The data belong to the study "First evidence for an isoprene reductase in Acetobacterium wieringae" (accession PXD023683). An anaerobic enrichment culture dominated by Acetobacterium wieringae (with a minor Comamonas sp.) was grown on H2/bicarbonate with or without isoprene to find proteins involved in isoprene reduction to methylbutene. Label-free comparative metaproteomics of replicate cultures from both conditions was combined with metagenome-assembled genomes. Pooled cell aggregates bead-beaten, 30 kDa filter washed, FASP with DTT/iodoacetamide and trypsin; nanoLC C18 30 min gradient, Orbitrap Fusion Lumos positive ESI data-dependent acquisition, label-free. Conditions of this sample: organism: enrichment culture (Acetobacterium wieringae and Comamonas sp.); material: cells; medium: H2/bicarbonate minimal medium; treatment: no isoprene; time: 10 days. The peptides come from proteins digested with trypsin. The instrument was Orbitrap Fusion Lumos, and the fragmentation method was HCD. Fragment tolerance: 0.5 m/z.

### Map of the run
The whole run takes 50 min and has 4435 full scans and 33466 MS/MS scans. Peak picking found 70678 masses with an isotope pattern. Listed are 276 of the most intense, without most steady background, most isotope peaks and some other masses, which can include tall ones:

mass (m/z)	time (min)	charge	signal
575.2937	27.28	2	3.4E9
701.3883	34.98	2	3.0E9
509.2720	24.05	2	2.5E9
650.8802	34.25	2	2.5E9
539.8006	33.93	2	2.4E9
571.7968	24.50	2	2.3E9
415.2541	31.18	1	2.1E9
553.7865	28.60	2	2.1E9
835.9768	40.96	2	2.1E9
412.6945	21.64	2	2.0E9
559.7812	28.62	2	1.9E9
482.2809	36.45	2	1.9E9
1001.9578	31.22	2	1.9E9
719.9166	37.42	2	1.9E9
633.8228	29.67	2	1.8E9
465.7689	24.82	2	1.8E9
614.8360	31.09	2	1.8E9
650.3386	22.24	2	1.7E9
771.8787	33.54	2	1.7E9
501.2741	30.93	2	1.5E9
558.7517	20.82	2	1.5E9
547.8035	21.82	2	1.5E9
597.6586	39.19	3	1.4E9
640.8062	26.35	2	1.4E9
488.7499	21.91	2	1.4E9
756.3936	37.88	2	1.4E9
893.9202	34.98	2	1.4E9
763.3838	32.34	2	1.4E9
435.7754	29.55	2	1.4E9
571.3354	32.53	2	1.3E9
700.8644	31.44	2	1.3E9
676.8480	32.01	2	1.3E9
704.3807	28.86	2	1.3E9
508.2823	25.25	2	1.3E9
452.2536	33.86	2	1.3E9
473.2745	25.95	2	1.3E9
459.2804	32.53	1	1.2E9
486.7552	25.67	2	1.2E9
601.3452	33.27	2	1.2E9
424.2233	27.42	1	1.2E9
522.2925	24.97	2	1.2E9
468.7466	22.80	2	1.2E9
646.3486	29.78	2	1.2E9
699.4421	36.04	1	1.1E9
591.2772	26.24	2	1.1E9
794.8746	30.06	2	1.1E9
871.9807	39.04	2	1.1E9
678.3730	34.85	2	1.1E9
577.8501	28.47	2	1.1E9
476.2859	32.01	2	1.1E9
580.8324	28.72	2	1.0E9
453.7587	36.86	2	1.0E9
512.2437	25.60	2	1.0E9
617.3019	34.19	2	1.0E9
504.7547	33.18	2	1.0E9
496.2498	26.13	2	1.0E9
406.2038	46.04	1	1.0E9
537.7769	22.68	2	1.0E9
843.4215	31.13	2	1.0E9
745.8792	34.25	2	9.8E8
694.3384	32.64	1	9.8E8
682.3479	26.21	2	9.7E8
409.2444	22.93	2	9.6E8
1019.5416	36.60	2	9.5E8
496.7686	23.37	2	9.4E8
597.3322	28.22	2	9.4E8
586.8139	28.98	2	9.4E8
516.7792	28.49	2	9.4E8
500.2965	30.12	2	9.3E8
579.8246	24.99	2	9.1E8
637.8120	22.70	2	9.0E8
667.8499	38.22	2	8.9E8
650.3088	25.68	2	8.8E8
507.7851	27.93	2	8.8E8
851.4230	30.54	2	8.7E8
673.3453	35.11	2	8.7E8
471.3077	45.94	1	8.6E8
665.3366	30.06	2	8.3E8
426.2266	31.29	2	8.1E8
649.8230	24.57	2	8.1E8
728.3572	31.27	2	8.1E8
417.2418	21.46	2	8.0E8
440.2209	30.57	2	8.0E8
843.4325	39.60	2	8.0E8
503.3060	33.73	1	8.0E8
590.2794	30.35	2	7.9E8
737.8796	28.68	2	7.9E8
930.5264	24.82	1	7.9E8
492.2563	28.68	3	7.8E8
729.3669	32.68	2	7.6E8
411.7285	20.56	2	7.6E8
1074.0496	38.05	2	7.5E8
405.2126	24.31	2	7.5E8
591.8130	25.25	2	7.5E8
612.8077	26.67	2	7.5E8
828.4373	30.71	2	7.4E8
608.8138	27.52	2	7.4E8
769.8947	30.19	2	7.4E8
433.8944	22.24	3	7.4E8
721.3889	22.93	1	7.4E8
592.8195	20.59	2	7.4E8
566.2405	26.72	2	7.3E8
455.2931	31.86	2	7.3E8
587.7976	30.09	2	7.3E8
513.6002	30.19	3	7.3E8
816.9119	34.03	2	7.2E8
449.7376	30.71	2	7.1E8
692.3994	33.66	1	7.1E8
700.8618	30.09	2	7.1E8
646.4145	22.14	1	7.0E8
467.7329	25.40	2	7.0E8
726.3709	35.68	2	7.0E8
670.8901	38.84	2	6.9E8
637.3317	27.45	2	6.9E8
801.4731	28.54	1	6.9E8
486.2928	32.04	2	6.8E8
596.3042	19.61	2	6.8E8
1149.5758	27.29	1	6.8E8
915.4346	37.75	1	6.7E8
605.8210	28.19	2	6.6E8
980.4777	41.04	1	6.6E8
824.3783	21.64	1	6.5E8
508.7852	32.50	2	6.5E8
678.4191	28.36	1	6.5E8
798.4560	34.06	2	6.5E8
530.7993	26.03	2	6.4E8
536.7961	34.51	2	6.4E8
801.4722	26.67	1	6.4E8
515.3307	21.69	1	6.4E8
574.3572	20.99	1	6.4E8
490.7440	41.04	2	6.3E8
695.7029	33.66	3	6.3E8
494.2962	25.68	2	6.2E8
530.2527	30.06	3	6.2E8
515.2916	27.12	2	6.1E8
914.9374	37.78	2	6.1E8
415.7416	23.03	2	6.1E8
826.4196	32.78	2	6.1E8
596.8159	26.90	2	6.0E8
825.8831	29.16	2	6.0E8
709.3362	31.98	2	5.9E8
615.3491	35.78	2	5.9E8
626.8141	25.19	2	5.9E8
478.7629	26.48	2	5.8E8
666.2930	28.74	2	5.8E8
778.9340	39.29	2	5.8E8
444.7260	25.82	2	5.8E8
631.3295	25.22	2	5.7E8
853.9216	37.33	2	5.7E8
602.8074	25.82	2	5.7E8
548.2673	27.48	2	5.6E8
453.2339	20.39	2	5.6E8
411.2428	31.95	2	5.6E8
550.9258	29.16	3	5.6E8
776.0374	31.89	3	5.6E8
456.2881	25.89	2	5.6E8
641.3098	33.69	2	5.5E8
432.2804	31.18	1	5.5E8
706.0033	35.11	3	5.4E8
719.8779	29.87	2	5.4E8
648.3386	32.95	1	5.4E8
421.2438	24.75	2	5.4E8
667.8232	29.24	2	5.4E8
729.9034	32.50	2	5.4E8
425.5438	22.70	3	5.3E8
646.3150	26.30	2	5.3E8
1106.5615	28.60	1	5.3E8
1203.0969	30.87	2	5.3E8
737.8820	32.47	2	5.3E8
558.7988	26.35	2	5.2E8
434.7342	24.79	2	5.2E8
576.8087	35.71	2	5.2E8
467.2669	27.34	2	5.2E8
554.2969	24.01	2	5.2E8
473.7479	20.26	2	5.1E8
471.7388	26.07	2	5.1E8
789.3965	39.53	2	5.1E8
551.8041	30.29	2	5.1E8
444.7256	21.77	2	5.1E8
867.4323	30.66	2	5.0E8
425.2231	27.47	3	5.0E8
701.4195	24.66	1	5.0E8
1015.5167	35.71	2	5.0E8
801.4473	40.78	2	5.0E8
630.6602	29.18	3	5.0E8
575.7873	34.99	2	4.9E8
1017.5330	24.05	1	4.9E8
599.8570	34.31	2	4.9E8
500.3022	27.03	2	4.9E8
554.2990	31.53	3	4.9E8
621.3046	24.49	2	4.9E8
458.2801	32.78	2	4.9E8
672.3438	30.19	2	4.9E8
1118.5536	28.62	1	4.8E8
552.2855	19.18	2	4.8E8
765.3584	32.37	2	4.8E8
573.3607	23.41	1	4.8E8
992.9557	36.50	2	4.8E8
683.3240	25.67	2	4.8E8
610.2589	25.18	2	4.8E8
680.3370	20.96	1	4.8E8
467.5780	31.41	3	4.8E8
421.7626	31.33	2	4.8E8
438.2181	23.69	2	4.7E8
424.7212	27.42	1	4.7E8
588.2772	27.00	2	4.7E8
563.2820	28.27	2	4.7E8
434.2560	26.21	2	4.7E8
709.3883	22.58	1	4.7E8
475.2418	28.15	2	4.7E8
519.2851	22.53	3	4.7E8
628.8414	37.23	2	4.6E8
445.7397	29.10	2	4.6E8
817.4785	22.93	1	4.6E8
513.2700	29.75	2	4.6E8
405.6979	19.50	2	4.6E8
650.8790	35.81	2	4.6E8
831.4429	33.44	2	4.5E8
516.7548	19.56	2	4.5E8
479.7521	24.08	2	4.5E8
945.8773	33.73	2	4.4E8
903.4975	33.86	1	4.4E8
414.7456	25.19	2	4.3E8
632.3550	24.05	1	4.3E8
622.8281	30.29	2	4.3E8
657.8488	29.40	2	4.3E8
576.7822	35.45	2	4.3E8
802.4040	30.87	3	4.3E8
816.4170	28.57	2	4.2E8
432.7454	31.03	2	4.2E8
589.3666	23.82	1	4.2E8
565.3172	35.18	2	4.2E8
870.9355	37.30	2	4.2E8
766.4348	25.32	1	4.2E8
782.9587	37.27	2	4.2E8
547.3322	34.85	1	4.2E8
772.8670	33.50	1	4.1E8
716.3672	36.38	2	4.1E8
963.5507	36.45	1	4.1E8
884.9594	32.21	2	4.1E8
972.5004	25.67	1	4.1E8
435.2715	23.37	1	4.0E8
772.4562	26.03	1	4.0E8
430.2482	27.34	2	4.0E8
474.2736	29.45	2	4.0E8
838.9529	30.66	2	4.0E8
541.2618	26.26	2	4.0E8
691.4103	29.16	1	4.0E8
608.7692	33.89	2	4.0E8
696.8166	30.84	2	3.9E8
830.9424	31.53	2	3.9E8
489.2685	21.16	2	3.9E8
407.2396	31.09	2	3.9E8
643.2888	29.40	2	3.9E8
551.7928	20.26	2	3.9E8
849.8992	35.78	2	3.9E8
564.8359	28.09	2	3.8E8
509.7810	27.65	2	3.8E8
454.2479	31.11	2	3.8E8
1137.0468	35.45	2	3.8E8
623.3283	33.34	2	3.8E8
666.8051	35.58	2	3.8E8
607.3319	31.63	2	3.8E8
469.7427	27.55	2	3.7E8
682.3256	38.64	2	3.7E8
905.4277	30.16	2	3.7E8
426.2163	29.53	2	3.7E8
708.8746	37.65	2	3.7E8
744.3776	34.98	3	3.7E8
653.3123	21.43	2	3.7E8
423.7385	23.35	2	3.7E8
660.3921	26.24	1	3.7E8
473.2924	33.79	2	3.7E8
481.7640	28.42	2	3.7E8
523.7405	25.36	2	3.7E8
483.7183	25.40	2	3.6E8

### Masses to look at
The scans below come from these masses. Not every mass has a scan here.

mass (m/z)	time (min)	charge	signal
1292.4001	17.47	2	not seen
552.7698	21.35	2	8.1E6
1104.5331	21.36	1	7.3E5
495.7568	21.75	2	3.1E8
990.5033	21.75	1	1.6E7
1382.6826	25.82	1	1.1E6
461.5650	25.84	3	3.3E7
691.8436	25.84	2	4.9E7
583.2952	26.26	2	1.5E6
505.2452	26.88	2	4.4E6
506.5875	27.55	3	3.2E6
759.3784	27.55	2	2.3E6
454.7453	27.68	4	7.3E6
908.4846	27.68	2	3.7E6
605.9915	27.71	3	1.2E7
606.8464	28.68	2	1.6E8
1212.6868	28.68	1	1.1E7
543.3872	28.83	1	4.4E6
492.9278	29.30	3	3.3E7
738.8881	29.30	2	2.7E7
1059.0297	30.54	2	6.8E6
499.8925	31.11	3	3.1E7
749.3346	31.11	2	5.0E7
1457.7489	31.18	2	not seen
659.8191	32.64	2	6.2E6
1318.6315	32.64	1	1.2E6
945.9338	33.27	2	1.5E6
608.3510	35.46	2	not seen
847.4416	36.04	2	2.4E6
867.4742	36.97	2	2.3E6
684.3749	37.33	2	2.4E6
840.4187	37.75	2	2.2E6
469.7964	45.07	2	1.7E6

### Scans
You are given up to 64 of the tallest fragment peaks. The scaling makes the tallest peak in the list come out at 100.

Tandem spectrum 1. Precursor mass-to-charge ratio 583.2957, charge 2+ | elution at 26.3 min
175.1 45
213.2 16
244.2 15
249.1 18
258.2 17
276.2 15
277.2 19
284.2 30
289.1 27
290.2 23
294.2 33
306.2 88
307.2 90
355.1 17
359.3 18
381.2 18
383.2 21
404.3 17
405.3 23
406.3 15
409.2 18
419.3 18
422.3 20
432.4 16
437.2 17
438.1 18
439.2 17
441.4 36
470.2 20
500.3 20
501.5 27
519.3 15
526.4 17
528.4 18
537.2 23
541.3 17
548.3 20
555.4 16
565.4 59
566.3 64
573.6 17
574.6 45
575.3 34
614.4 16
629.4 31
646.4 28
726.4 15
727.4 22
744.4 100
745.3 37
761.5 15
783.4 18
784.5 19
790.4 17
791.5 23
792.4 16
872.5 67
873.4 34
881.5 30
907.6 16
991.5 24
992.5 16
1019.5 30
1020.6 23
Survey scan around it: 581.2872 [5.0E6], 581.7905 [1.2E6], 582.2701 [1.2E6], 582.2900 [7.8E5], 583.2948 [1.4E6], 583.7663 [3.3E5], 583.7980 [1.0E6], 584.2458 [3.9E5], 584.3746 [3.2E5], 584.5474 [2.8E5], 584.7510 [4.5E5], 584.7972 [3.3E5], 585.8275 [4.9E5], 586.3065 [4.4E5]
Annotation: y(2) (294.2) | y(3) (422.3) | y(4) (537.2) | b(4) (500.3) | b(5) (629.4) | b(6) (744.4) | b(7) (872.5) | b(8) (1019.5) | y(2)-18 (276.2) | y(2)-17 (277.2) | y(3)-18 (404.3) | y(4)-18 (519.3) | b(6)-18 (726.4) | b(6)-17 (727.4) | a(2) (258.2) | a(3) (359.3) | y(8)-18 or a(8) (991.5) | p-18^2+ (574.6) | b(6) M+1 (745.3) | b(7) M+1 (873.4) | b(8) M+1 (1020.6)
Candidate peptides:
  RETIEDQFK: 80%

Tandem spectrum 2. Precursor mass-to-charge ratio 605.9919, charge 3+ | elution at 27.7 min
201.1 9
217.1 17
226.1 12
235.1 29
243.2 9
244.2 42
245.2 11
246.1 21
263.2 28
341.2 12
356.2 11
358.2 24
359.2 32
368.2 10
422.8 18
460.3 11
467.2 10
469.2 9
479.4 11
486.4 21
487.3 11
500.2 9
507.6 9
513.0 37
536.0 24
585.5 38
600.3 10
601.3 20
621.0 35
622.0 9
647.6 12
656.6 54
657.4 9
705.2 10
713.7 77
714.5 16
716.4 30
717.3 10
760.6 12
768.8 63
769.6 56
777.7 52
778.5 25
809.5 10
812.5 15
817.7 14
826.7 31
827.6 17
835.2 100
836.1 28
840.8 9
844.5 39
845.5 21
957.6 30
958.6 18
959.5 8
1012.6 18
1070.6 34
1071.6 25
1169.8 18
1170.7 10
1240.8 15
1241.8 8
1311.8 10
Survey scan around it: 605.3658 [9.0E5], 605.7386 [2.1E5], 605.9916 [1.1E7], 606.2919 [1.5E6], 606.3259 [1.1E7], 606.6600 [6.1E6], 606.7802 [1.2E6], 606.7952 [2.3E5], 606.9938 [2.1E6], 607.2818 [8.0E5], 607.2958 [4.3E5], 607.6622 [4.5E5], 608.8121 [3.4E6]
Annotation: y(2) (244.2) | y(3) (358.2) | y(4) (486.4) | y(5) (601.3) | y(6) (716.4) | y(7) (844.5) | y(7)^2+ (422.8) | y(8) (957.6) | y(8)^2+ (479.4) | y(9) (1070.6) | y(9)^2+ (536.0) | y(10) (1169.8) | y(10)^2+ (585.5) | y(11) (1240.8) | y(11)^2+ (621.0) | y(12) (1311.8) | y(12)^2+ (656.6) | y(13)^2+ (713.7) | y(14)^2+ (777.7) | y(15)^2+ (835.2) | b(2) (263.2) | y(12)-18^2+ (647.6) | a(2) (235.1) | y(6) M+1 (717.3) | y(7) M+1 (845.5) | y(8) M+1 (958.6) | y(9) M+1 (1071.6) | y(10) M+1 (1170.7) | y(11) M+1 (1241.8)
Candidate peptides:
  FDQNAAVLIKDDKNPK: 99%

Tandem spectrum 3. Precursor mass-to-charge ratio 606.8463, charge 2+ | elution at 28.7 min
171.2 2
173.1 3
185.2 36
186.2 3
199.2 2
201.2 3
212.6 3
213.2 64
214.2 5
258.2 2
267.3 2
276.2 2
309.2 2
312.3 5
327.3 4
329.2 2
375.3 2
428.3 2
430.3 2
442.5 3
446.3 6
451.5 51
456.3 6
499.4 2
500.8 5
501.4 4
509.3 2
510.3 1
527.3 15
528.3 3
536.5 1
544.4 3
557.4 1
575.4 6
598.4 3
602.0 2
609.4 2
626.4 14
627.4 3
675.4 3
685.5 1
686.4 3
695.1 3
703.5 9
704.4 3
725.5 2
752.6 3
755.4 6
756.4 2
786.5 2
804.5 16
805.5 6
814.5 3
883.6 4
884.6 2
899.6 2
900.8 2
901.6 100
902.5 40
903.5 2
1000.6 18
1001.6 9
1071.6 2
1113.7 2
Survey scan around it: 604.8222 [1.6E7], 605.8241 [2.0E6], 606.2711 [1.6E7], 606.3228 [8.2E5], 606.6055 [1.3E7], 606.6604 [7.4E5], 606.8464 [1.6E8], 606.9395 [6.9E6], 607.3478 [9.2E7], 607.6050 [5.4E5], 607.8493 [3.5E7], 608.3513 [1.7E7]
Annotation: y(2) (276.2) | y(3) (375.3) | y(4) (446.3) | y(5) (575.4) | y(6) (703.5) | y(7) (804.5) | y(8) (901.6) | y(8)^2+ (451.5) | y(9) (1000.6) | b(2) (213.2) | b(3) (312.3) | y(2)-18 (258.2) | y(4)-18 (428.3) | y(6)-17 (686.4) | y(7)-18 (786.5) | y(8)-18 (883.6) | a(2) (185.2) | y(6) M+1 (704.4) | y(7) M+1 (805.5) | y(8) M+1 (902.5) | y(9) M+1 (1001.6)
Candidate peptides:
  VLVPTQEAVEK: 99%

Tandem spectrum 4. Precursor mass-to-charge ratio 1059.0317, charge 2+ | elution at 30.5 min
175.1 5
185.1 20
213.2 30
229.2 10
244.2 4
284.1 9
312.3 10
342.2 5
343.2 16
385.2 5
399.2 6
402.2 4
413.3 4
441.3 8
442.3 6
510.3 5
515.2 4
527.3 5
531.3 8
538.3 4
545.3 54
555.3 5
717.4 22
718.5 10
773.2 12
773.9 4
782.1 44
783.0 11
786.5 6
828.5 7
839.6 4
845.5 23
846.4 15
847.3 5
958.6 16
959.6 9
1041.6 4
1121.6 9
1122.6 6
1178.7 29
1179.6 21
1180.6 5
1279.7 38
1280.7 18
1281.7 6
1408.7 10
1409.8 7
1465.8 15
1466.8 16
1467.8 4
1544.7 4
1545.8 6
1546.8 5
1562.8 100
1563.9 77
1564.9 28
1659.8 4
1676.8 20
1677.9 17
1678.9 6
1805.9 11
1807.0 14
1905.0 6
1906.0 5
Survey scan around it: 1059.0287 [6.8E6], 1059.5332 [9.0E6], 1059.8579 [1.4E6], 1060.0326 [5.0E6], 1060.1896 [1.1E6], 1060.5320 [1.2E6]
Annotation: y(1) (175.1) | y(4) (531.3) | y(6) (717.4) | y(7) (845.5) | y(8) (958.6) | y(9) (1121.6) | y(10) (1178.7) | y(11) (1279.7) | y(12) (1408.7) | y(13) (1465.8) | y(14) (1562.8) | y(14)^2+ (782.1) | y(15) (1676.8) | y(16) (1805.9) | y(17) (1905.0) | b(2) (213.2) | b(3) (312.3) | b(4) (441.3) | b(5) (555.3) | y(7)-17 (828.5) | y(14)-18 (1544.7) | y(14)-17 (1545.8) | y(14)-18^2+ (773.2) | y(15)-17 (1659.8) | b(5)-17 (538.3) | a(2) (185.1) | a(4) (413.3) | a(5) (527.3) | y(6) M+1 (718.5) | y(7) M+1 (846.4) | y(8) M+1 (959.6) | y(9) M+1 (1122.6) | y(10) M+1 (1179.6) | y(11) M+1 (1280.7) | y(12) M+1 (1409.8) | y(13) M+1 (1466.8) | y(14)-17 M+1 (1546.8) | y(14) M+1 (1563.9) | y(15) M+1 (1677.9) | y(16) M+1 (1807.0) | y(17) M+1 (1906.0)
Candidate peptides:
  VIVENPGETGYIQGEQVER: 99%

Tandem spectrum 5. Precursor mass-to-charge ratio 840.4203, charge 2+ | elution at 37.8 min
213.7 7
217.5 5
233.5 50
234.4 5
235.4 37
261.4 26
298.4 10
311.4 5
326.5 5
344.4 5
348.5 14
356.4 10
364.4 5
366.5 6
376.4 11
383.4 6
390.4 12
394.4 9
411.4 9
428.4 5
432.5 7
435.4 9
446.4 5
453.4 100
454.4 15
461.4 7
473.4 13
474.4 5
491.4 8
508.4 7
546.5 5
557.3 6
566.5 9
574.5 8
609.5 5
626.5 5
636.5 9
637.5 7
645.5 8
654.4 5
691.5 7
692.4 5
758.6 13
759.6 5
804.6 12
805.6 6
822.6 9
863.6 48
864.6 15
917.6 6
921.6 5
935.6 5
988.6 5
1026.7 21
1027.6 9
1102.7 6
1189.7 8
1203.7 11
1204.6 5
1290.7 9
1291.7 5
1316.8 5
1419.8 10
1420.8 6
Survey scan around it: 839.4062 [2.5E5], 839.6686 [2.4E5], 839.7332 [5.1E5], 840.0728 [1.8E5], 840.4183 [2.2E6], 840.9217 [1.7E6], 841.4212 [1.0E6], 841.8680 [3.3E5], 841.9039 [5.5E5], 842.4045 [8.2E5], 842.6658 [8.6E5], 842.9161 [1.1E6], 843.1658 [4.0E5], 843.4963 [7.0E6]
Annotation: y(3) (356.4) | y(4) (453.4) | y(5) (566.5) | y(8) (863.6) | y(8)^2+ (432.5) | y(9) (1026.7) | y(10) (1189.7) | y(11) (1290.7) | y(12) (1419.8) | b(2) (261.4) | b(3) (390.4) | b(4) (491.4) | b(5) (654.4) | y(4)-18 (435.4) | b(4)-18 (473.4) | b(5)-18 (636.5) | a(2) (233.5) | a(5) (626.5) | y(4) M+1 (454.4) | y(8) M+1 (864.6) | y(9) M+1 (1027.6) | y(11) M+1 (1291.7) | y(12) M+1 (1420.8)
Candidate peptides:
  FIETYYPEAIPHLS: 99%

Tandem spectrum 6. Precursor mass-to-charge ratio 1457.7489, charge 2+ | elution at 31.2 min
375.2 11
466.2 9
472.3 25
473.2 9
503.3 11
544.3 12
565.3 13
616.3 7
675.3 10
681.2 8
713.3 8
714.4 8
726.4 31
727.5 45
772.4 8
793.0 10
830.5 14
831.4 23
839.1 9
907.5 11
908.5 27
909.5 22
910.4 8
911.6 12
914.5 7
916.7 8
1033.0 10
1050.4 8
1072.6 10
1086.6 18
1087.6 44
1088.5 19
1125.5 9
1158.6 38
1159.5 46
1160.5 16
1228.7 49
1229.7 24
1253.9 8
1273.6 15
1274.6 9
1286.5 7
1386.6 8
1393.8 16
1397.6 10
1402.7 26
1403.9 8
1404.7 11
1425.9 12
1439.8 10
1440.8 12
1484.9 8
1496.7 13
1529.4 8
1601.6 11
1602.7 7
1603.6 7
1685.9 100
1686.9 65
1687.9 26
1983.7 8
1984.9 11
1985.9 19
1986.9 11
Annotation: none made
Candidate peptides: unknown

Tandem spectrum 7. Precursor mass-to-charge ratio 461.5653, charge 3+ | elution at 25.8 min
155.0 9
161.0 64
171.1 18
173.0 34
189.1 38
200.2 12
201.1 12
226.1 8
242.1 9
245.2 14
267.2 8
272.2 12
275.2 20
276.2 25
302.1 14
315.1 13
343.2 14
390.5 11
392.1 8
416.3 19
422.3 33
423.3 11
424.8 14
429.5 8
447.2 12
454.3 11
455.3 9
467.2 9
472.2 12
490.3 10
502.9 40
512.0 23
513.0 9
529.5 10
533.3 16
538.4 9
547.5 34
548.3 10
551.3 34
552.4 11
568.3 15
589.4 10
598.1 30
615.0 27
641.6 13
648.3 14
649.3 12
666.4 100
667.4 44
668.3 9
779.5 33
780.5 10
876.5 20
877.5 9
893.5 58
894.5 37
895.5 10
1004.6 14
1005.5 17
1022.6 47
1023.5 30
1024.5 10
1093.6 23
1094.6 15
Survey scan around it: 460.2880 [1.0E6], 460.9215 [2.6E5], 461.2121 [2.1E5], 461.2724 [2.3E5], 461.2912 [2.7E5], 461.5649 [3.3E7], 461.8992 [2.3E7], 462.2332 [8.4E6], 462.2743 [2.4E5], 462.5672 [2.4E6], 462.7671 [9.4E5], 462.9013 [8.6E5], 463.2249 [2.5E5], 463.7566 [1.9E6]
Annotation: y(2) (275.2) | y(3) (422.3) | y(4) (551.3) | y(4)^2+ (276.2) | y(5) (666.4) | y(6) (779.5) | y(6)^2+ (390.5) | y(7) (893.5) | y(7)^2+ (447.2) | y(8) (1022.6) | y(8)^2+ (512.0) | y(9) (1093.6) | y(9)^2+ (547.5) | y(10)^2+ (598.1) | y(11)^2+ (641.6) | b(2) (189.1) | b(5) (490.3) | y(4)-18 (533.3) | y(7)-17 (876.5) | y(8)-18 (1004.6) | y(8)-17 (1005.5) | b(3)-18 (272.2) | b(4)-18 (343.2) | a(2) (161.0) | b(5)-18 or b(9)-18^2+ (472.2) | y(3) M+1 (423.3) | y(4) M+1 (552.4) | y(5) M+1 (667.4) | y(6) M+1 (780.5) | y(7)-17 M+1 (877.5) | y(7) M+1 (894.5) | y(8) M+1 (1023.5) | y(9) M+1 (1094.6)
Candidate peptides:
  TSTAENIDEFKK: 99%

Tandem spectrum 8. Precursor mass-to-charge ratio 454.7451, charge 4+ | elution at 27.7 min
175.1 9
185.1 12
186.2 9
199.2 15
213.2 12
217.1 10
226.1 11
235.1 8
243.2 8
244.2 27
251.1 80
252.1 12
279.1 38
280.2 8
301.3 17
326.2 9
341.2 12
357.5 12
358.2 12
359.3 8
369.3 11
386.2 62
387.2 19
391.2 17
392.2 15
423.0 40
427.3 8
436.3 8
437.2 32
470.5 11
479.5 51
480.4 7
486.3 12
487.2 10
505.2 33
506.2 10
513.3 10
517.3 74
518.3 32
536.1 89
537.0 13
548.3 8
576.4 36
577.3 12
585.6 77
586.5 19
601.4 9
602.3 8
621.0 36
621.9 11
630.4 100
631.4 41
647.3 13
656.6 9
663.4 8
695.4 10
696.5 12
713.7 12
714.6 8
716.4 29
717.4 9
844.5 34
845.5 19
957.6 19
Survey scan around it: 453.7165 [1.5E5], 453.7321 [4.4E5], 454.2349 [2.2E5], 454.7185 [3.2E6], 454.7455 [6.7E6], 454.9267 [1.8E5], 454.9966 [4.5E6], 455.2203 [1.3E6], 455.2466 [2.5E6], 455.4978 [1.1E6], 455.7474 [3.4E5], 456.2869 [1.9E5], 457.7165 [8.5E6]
The same neutral mass as scan 2, in a different charge state and at about the same time. The peaks in common include that scan's y(7)^2+, y(8), y(8)^2+, y(9)^2+, y(10)^2+, y(11)^2+, y(12)^2+ and y(13)^2+.
Annotation: y(2) (244.2) | y(3) (358.2) | y(4) (486.3) | y(5) (601.4) | y(5)^2+ (301.3) | y(6) (716.4) | y(7) (844.5) | y(7)^2+ (423.0) | y(8) (957.6) | y(8)^2+ (479.5) | y(9)^2+ (536.1) | y(10)^2+ (585.6) | y(11)^2+ (621.0) | y(12)^2+ (656.6) | y(13)^2+ (713.7) | b(3) (391.2) | b(4) (505.2) | b(5) (576.4) | b(6) (647.3) | y(3)-17 (341.2) | a(2) (235.1) | a(5) (548.3) | b(4) M+1 (506.2) | b(5) M+1 (577.3) | y(6) M+1 (717.4) | y(7) M+1 (845.5)
Candidate peptides:
  FDQNAAVLIKDDKNPK: 99%

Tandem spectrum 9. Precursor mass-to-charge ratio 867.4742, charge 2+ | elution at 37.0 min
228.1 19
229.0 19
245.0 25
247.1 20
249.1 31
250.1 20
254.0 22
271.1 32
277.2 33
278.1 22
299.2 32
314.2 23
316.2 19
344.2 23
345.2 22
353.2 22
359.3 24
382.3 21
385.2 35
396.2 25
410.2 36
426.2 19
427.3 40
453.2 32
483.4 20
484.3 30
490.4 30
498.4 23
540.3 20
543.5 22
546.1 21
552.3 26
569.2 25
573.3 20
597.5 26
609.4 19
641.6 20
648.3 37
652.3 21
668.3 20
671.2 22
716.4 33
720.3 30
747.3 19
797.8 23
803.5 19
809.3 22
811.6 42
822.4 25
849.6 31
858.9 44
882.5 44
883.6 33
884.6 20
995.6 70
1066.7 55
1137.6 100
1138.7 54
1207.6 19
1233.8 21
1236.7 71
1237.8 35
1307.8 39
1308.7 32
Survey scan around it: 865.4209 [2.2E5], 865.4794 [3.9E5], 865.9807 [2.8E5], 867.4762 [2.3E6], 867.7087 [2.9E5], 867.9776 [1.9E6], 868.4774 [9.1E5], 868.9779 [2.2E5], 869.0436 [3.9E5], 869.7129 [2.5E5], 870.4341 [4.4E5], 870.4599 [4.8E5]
Annotation: y(4) (490.4) | y(6) (648.3) | y(8) (882.5) | y(9) (995.6) | y(10) (1066.7) | y(11) (1137.6) | y(12) (1236.7) | y(13) (1307.8) | b(3) (228.1) | b(4) (299.2) | b(5) (427.3) | b(6) (498.4) | b(7) (597.5) | b(8) (668.3) | y(5)-18 (573.3) | b(5)-17 (410.2) | p-18^2+ (858.9) | y(11) M+1 (1138.7) | y(12) M+1 (1237.8) | y(13) M+1 (1308.7)
Candidate peptides:
  IGGAQAVAALAYGTETIK: 99%

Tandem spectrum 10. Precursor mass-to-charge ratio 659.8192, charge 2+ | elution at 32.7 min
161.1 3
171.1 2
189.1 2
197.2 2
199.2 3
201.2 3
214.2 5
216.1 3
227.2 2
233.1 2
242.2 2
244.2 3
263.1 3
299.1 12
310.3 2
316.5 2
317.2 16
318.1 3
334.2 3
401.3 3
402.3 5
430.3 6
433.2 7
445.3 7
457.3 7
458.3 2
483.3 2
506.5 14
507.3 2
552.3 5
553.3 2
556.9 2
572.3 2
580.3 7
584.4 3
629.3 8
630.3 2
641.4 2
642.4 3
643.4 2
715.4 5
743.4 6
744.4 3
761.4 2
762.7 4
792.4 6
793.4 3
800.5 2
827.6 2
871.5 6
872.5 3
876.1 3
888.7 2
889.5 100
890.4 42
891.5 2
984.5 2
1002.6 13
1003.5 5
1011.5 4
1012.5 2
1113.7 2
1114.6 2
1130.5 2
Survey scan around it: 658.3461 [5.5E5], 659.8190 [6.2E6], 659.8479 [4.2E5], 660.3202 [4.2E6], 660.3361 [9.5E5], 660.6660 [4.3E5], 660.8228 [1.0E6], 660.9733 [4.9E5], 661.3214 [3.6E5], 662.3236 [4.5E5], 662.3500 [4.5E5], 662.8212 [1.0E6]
Annotation: y(2) (310.3) | y(3) (457.3) | y(4) (572.3) | y(5) (629.3) | y(6) (792.4) | y(7) (889.5) | y(7)^2+ (445.3) | y(8) (1002.6) | b(2) (189.1) | b(3) (317.2) | b(4) (430.3) | y(7)-18 (871.5) | y(8)-18 (984.5) | y(9)-17 (1113.7) | b(2)-18 (171.1) | b(3)-18 (299.1) | a(2) (161.1) | a(4) (402.3) | y(3) M+1 (458.3) | y(5) M+1 (630.3) | y(6) M+1 (793.4) | y(7) M+1 (890.4) | y(8) M+1 (1003.5) | y(9)-17 M+1 (1114.6)
Candidate peptides:
  TSQIPYGDFYK: 99%

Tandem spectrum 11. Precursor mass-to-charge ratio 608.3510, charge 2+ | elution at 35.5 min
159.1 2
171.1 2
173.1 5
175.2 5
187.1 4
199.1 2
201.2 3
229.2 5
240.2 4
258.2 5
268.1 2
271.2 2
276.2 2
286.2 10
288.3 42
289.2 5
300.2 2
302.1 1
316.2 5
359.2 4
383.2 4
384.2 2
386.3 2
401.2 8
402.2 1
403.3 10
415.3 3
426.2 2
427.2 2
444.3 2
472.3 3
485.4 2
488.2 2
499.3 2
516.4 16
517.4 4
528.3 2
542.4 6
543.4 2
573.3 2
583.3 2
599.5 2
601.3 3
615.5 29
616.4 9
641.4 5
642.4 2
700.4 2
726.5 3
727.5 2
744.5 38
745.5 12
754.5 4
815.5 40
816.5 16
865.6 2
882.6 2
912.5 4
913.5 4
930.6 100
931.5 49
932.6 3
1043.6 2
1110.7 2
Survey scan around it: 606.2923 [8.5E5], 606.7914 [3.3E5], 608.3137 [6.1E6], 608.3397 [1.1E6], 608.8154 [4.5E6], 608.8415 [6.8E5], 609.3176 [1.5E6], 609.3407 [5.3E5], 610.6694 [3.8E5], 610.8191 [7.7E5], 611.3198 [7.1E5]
Annotation: y(1) (175.2) | y(5) (601.3) | y(7) (815.5) | b(2) (173.1) | b(5) (516.4) | b(6) (615.5) | y(2) or b(3) (288.3) | b(4) or y(3) (401.2) | b(5) M+1 (517.4) | b(6) M+1 (616.4) | y(7) M+1 (816.5)
Candidate peptides:
  ATDIDVVTLIR: 99%

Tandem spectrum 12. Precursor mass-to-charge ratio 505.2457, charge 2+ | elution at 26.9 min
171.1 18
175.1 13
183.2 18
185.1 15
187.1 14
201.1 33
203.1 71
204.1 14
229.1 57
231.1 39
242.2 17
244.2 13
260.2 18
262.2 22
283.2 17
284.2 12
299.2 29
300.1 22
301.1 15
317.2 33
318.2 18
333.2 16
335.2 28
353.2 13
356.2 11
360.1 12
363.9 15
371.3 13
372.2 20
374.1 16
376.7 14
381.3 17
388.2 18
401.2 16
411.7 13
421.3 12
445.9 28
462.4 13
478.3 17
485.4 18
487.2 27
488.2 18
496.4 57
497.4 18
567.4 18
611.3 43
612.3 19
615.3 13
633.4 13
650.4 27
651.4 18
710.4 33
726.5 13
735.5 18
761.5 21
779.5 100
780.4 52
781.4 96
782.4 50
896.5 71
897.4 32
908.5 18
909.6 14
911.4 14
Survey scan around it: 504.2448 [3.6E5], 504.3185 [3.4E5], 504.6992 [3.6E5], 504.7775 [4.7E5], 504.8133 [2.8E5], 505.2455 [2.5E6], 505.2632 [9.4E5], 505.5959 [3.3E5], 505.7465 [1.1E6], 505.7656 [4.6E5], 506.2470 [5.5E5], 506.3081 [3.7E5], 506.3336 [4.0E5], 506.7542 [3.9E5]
Annotation: y(2) (262.2) | y(3) (333.2) | y(5) (611.3) | y(6) (710.4) | y(7) (781.4) | y(8) (896.5) | b(2) (229.1) | y(2)-18 (244.2) | b(4)-18 (381.3) | a(2) (201.1) | y(5) M+1 (612.3) | y(7) M+1 (782.4) | y(8) M+1 (897.4)
Candidate peptides:
  LDAVDYADK: 99%

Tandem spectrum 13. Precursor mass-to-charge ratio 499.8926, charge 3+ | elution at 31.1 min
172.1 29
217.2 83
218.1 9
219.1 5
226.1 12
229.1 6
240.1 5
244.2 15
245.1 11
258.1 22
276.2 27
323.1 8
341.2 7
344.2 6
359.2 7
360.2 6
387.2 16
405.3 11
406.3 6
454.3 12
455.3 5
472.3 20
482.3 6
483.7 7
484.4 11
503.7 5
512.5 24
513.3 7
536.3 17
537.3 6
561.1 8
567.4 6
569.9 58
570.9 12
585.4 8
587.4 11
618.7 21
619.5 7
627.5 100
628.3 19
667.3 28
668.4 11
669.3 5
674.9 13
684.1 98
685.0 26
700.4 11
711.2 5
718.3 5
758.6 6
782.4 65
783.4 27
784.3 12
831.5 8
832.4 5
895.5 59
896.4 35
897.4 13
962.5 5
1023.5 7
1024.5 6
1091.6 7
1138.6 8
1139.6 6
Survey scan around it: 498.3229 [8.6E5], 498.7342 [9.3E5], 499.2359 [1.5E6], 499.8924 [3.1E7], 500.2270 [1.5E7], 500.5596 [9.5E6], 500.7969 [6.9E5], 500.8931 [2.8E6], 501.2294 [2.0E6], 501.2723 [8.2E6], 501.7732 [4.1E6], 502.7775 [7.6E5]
Annotation: y(2) (276.2) | y(3) (405.3) | y(4) (536.3) | y(5) (667.3) | y(6) (782.4) | y(7) (895.5) | y(8) (1023.5) | y(8)^2+ (512.5) | y(9) (1138.6) | y(9)^2+ (569.9) | y(10)^2+ (627.5) | y(11)^2+ (684.1) | b(3) (360.2) | b(7) (831.5) | b(8) (962.5) | y(2)-18 (258.1) | y(3)-18 (387.2) | y(11)-18^2+ (674.9) | b(5)-18 (585.4) | a(2) (217.2) | y(4) M+1 (537.3) | y(5) M+1 (668.4) | y(6) M+1 (783.4) | b(7) M+1 (832.4) | y(7) M+1 (896.4) | y(8) M+1 (1024.5) | y(9) M+1 (1139.6)
Candidate peptides:
  MLDDKLDMMEEK: 99%

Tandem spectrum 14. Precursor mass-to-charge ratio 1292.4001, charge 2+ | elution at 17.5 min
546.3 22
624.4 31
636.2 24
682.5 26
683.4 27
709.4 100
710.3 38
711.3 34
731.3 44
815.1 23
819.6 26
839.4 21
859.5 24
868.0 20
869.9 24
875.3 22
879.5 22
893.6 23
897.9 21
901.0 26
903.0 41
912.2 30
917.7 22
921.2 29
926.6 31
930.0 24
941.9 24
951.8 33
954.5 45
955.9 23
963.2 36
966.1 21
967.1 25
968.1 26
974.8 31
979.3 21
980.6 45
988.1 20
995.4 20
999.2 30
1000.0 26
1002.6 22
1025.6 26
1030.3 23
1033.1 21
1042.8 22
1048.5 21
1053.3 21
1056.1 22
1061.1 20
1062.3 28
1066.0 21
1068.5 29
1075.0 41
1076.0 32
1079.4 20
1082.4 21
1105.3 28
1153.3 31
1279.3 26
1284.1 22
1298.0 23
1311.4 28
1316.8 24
Annotation: none made
Candidate peptides: not identified

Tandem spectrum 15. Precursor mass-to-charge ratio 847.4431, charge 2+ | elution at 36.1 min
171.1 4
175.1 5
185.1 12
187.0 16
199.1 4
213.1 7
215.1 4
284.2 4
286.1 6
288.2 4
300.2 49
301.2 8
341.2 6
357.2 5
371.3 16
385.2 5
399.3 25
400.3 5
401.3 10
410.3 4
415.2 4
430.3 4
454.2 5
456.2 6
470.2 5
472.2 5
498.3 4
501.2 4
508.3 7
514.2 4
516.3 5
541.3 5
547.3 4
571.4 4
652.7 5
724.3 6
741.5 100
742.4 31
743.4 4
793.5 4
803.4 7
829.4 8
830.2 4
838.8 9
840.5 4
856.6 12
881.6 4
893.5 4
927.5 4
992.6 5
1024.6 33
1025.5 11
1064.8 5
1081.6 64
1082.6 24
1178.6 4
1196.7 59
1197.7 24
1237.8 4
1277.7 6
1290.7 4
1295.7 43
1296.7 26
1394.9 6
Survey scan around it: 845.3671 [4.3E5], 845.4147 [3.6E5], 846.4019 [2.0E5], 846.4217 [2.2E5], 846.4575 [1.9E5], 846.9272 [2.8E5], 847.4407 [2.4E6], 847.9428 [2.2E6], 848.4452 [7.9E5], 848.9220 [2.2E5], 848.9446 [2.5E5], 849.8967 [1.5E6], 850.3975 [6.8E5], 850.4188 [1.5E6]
Annotation: y(1) (175.1) | y(2) (288.2) | y(3) (401.3) | y(4) (516.3) | y(6) (741.5) | y(7) (856.6) | y(8) (927.5) | y(9) (1024.6) | y(10) (1081.6) | y(10)^2+ (541.3) | y(11) (1196.7) | y(12) (1295.7) | y(13) (1394.9) | b(2) (187.0) | b(3) (300.2) | b(4) (399.3) | y(12)-18 (1277.7) | a(4) (371.3) | p-18^2+ (838.8) | b(4) M+1 (400.3) | y(6) M+1 (742.4) | y(9) M+1 (1025.5) | y(10) M+1 (1082.6) | y(11) M+1 (1197.7) | y(12) M+1 (1296.7)
Candidate peptides:
  GELVVDGPADPQDILR: 99%

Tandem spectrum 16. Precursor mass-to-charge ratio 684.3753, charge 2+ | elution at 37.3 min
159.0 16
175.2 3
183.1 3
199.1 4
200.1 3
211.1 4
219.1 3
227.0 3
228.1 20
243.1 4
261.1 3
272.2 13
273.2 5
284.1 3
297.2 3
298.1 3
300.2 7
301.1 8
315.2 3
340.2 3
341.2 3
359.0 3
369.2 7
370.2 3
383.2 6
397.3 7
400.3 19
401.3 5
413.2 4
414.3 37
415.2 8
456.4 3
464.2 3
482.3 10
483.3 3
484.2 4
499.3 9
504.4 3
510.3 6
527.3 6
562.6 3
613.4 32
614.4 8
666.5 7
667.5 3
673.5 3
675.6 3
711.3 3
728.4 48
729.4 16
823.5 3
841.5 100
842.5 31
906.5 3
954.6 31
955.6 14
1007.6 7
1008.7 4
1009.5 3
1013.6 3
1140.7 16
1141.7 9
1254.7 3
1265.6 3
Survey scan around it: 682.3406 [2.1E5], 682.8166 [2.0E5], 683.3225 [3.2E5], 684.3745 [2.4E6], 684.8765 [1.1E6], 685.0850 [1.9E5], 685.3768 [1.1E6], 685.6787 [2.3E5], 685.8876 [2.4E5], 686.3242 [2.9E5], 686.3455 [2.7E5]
Annotation: y(1) (175.2) | y(4) (400.3) | y(5) (499.3) | y(6) (613.4) | y(7) (728.4) | y(8) (841.5) | y(9) (954.6) | y(10) (1140.7) | y(11) (1254.7) | b(2) (228.1) | b(3) (414.3) | b(4) (527.3) | y(4)-17 (383.2) | y(5)-17 (482.3) | y(7)-17 (711.3) | y(8)-18 (823.5) | b(2)-17 (211.1) | b(3)-17 (397.3) | b(4)-17 (510.3) | W immonium (159.0) | y(4) M+1 (401.3) | b(3) M+1 (415.2) | y(5)-17 M+1 (483.3) | y(6) M+1 (614.4) | y(7) M+1 (729.4) | y(8) M+1 (842.5) | y(9) M+1 (955.6) | y(10) M+1 (1141.7)
Candidate peptides:
  INWILN(+0.98)NVPGAR: 60%
  INWILNN(+0.98)VPGAR: 35%
Localization is not certain.

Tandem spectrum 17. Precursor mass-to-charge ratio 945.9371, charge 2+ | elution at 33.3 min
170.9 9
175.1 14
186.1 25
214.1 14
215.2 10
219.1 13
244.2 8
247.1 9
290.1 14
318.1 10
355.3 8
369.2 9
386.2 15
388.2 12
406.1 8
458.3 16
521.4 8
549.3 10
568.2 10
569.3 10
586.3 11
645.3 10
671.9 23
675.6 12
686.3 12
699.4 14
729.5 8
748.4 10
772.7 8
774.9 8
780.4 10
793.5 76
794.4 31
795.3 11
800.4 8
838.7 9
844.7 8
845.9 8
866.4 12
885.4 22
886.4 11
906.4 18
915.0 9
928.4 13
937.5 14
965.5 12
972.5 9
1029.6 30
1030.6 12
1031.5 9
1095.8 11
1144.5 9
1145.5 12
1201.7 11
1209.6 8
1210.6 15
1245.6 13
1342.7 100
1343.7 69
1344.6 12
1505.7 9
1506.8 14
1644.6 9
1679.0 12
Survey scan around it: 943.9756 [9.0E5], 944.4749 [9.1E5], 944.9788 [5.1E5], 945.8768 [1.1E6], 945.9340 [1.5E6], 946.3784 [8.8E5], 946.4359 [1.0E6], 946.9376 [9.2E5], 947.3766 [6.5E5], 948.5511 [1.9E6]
Annotation: y(1) (175.1) | y(4) (458.3) | y(5) (586.3) | y(6) (699.4) | y(7) (885.4) | y(8) (972.5) | y(9) (1029.6) | y(10) (1144.5) | y(11) (1245.6) | y(12) (1342.7) | y(12)^2+ (671.9) | y(13) (1505.7) | b(2) (214.1) | b(4) (386.2) | b(5) (549.3) | y(5)-18 (568.2) | y(5)-17 (569.3) | b(4)-17 (369.2) | b(7)-18 (729.5) | a(2) (186.1) | a(5) (521.4) | y(7) M+1 (886.4) | y(9) M+1 (1030.6) | y(12) M+1 (1343.7)
Candidate peptides:
  NVGDYPTDGSWIQGPER: 99%

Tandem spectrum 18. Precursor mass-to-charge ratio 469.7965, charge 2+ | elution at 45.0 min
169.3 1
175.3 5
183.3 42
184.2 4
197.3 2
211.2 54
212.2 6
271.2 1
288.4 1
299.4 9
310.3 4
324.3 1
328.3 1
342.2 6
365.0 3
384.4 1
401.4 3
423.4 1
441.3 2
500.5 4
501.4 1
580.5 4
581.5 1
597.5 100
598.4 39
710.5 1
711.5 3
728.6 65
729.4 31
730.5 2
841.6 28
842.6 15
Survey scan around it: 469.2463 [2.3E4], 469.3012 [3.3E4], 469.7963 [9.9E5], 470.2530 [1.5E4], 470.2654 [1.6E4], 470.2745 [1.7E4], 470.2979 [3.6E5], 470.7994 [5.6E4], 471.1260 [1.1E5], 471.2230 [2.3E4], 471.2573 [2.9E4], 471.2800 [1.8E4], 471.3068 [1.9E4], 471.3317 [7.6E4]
Annotation: none made
Candidate peptides: none found

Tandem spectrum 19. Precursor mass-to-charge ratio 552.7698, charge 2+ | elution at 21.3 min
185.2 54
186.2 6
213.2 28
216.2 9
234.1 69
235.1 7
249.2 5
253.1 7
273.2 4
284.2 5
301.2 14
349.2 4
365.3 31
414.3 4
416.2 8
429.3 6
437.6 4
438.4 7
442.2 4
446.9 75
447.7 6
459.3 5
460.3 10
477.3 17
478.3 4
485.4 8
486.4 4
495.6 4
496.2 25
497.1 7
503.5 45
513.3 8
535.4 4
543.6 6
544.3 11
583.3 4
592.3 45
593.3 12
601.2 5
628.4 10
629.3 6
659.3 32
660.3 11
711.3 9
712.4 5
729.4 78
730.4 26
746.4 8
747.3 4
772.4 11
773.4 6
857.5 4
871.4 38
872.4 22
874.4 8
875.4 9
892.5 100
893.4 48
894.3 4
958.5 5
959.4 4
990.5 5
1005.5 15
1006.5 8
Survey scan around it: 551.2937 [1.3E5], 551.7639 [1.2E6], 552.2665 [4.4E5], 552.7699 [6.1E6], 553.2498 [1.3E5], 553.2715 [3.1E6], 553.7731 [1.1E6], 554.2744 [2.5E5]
Annotation: y(2) (234.1) | y(3) (349.2) | y(4) (477.3) | y(5) (592.3) | y(6) (729.4) | y(6)^2+ (365.3) | y(7) (892.5) | y(7)^2+ (446.9) | y(8) (1005.5) | y(8)^2+ (503.5) | b(2) (213.2) | b(4) (513.3) | b(5) (628.4) | b(7) (871.4) | b(8) (958.5) | y(2)-18 (216.2) | y(4)-18 (459.3) | y(4)-17 (460.3) | y(6)-18 (711.3) | y(7)-18 (874.4) | y(7)-17 (875.4) | a(2) (185.2) | y(4) M+1 (478.3) | y(5) M+1 (593.3) | y(6) M+1 (730.4) | b(7) M+1 (872.4) | y(7) M+1 (893.4) | b(8) M+1 (959.4) | y(8) M+1 (1006.5)
Candidate peptides:
  VLYHDQDSK: 99%

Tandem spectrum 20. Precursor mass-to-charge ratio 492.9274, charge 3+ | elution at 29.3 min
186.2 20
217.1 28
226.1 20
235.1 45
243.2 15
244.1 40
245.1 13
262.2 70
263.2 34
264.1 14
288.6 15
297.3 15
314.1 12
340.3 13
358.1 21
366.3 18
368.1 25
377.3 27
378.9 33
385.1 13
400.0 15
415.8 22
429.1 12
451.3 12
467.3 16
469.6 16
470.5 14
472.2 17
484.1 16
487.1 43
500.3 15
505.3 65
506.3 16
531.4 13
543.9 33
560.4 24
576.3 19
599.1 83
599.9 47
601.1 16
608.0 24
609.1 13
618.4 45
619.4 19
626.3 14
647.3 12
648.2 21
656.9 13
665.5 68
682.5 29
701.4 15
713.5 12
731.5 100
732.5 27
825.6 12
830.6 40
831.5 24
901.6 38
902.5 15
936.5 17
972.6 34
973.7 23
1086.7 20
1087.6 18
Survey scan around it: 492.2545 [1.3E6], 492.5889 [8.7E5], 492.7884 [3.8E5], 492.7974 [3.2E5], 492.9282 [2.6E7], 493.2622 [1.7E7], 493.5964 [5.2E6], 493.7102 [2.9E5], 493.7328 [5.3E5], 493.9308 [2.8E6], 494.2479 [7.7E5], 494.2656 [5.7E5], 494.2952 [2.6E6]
Compared with scan 8, the neutral mass is about 339.19 Da lighter. Shared peaks include that scan's b(5) and b(6). Shifted by that mass, divided by the ion's charge: scan 8's y(5) to 262.2 (y(2) here), y(6) to 377.3 (y(3) here), y(8) to 618.4 (y(5) here), y(9)^2+ to 366.3 (y(6)^2+ here), y(10)^2+ to 415.8 (y(7)^2+ here).
Annotation: y(2) (262.2) | y(3) (377.3) | y(5) (618.4) | y(6) (731.5) | y(6)^2+ (366.3) | y(7) (830.6) | y(7)^2+ (415.8) | y(8) (901.6) | y(8)^2+ (451.3) | y(10) (1086.7) | y(10)^2+ (543.9) | y(11)^2+ (608.0) | y(12)^2+ (665.5) | b(5) (576.3) | b(6) (647.3) | a(2) (235.1) | y(4) or b(4) (505.3) | b(9) or y(9) (972.6) | y(5) M+1 (619.4) | y(6) M+1 (732.5) | y(7) M+1 (831.5) | y(8) M+1 (902.5)
Candidate peptides:
  FDQNAAVLIKDDK: 99%

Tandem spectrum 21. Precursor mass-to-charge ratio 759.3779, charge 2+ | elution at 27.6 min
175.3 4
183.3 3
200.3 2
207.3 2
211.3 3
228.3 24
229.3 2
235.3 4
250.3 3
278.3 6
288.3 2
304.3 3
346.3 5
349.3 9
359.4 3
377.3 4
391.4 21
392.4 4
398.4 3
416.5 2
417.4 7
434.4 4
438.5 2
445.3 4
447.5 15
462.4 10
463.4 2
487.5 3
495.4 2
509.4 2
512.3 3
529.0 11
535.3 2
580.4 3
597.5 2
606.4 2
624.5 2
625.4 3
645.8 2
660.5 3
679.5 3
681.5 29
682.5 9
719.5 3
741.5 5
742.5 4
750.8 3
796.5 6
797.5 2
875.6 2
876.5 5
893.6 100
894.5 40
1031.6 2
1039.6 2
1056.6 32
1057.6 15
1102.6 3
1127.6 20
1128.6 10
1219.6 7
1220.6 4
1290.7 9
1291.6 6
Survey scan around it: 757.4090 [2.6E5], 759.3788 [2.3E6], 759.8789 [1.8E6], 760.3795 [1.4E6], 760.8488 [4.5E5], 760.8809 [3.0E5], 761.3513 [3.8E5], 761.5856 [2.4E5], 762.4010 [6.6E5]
Annotation: y(1) (175.3) | y(2) (288.3) | y(3) (359.4) | y(4) (487.5) | y(5) (624.5) | y(6) (681.5) | y(7) (796.5) | y(8) (893.6) | y(8)^2+ (447.5) | y(9) (1056.6) | y(9)^2+ (529.0) | y(10) (1127.6) | y(11) (1290.7) | b(2) (228.3) | b(3) (391.4) | b(4) (462.4) | b(5) (625.4) | b(9) (1031.6) | y(5)-18 (606.4) | y(8)-18 (875.6) | y(9)-17 (1039.6) | b(2)-17 (211.3) | b(4)-17 (445.3) | a(2) (200.3) | a(4) (434.4) | a(5) (597.5) | b(3) M+1 (392.4) | b(4) M+1 (463.4) | y(6) M+1 (682.5) | y(7) M+1 (797.5) | y(9) M+1 (1057.6) | y(10) M+1 (1128.6) | y(11) M+1 (1291.6)
Candidate peptides:
  LNYAYPDGHQAIR: 99%

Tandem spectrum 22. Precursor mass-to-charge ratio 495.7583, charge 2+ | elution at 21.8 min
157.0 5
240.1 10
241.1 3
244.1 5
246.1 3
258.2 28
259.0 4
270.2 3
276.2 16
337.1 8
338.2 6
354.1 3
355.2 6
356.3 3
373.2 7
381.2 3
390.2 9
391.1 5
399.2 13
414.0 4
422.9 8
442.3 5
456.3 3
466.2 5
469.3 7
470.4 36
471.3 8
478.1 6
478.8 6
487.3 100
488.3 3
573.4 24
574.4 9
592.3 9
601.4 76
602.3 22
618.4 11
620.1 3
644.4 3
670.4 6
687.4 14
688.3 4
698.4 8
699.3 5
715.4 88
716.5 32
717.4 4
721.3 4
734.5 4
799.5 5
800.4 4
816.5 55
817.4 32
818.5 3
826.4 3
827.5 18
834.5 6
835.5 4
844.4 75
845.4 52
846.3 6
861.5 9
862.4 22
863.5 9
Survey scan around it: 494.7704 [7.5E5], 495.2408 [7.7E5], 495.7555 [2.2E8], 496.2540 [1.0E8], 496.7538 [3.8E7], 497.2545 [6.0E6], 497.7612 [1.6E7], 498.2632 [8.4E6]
Annotation: y(2) (276.2) | y(3) (390.2) | y(5) (592.3) | y(6) (721.3) | y(7) (834.5) | b(2) (270.2) | b(3) (399.2) | b(4) (470.4) | b(5) (601.4) | b(6) (715.4) | b(7) (844.4) | b(7)^2+ (422.9) | y(2)-18 (258.2) | y(3)-17 (373.2) | b(3)-18 (381.2) | b(6)-17 (698.4) | b(7)-18 (826.4) | b(7)-17 (827.5) | a(4) (442.3) | a(5) (573.4) | a(6) (687.4) | b(4) M+1 (471.3) | b(5) M+1 (602.3) | b(6)-17 M+1 (699.3) | b(6) M+1 (716.5) | b(7) M+1 (845.4)
Candidate peptides:
  RIEAMNEK: 90%

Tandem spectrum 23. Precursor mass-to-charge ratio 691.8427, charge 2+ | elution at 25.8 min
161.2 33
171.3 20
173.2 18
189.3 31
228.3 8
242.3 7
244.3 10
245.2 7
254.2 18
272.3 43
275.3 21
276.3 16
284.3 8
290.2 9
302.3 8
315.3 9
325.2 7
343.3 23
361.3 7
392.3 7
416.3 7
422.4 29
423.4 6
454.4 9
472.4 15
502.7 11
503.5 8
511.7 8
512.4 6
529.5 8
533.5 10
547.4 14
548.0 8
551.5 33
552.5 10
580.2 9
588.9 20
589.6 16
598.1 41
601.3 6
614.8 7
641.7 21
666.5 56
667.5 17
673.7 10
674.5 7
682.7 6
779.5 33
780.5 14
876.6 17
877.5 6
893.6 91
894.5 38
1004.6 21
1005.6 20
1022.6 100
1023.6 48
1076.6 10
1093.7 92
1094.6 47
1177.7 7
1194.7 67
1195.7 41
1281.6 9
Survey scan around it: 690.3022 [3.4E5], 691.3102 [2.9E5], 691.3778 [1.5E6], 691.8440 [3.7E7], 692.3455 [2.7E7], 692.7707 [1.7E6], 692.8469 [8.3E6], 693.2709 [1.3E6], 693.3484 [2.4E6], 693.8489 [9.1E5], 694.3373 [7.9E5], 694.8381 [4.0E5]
Same neutral mass as scan 7, in a different charge state and at about the same time. Recurring here: that scan's y(6), y(7), y(8), y(8)^2+, y(9), y(9)^2+, y(10)^2+ and y(11)^2+.
Annotation: y(2) (275.3) | y(3) (422.4) | y(4) (551.5) | y(5) (666.5) | y(6) (779.5) | y(7) (893.6) | y(8) (1022.6) | y(8)^2+ (511.7) | y(9) (1093.7) | y(9)^2+ (547.4) | y(10) (1194.7) | y(10)^2+ (598.1) | y(11) (1281.6) | y(11)^2+ (641.7) | b(2) (189.3) | b(3) (290.2) | b(4) (361.3) | y(4)-18 (533.5) | y(7)-17 (876.6) | y(8)-18 (1004.6) | y(9)-17 (1076.6) | y(10)-17 (1177.7) | y(10)-18^2+ (588.9) | b(2)-18 (171.3) | b(3)-18 (272.3) | b(4)-18 (343.3) | b(5)-18 (472.4) | a(2) (161.2) | y(3) M+1 (423.4) | y(4) M+1 (552.5) | y(5) M+1 (667.5) | y(6) M+1 (780.5) | y(7)-17 M+1 (877.5) | y(7) M+1 (894.5) | y(8) M+1 (1023.6) | y(9) M+1 (1094.6) | y(10) M+1 (1195.7)
Candidate peptides:
  TSTAENIDEFKK: 99%

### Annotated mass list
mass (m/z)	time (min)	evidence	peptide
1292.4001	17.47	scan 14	no label
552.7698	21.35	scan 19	VLYHDQDSK
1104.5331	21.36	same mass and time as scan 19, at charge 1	VLYHDQDSK
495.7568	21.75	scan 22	RIEAMNEK
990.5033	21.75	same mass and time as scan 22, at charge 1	RIEAMNEK
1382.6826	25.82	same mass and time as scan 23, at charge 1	TSTAENIDEFKK
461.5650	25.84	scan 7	TSTAENIDEFKK
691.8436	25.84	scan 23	TSTAENIDEFKK
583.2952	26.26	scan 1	RETIEDQFK (uncertain)
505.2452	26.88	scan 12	LDAVDYADK
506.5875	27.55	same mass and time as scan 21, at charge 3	LNYAYPDGHQAIR
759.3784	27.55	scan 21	LNYAYPDGHQAIR
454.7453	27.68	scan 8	FDQNAAVLIKDDKNPK
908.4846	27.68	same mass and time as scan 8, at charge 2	FDQNAAVLIKDDKNPK
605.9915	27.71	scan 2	FDQNAAVLIKDDKNPK
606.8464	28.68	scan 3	VLVPTQEAVEK
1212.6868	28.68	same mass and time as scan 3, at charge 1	VLVPTQEAVEK
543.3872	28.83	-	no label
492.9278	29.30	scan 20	FDQNAAVLIKDDK
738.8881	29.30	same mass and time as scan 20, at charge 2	FDQNAAVLIKDDK
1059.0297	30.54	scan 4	VIVENPGETGYIQGEQVER
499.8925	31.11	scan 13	MLDDKLDMMEEK
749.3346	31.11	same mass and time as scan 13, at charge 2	MLDDKLDMMEEK
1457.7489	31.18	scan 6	no label
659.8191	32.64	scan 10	TSQIPYGDFYK
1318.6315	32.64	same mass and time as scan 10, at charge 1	TSQIPYGDFYK
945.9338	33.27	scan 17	NVGDYPTDGSWIQGPER
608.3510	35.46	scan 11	ATDIDVVTLIR
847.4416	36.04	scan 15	GELVVDGPADPQDILR
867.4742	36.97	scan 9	IGGAQAVAALAYGTETIK
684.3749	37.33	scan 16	INWILN(+0.98)NVPGAR (site uncertain)
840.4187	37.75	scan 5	FIETYYPEAIPHLS
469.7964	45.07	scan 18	no label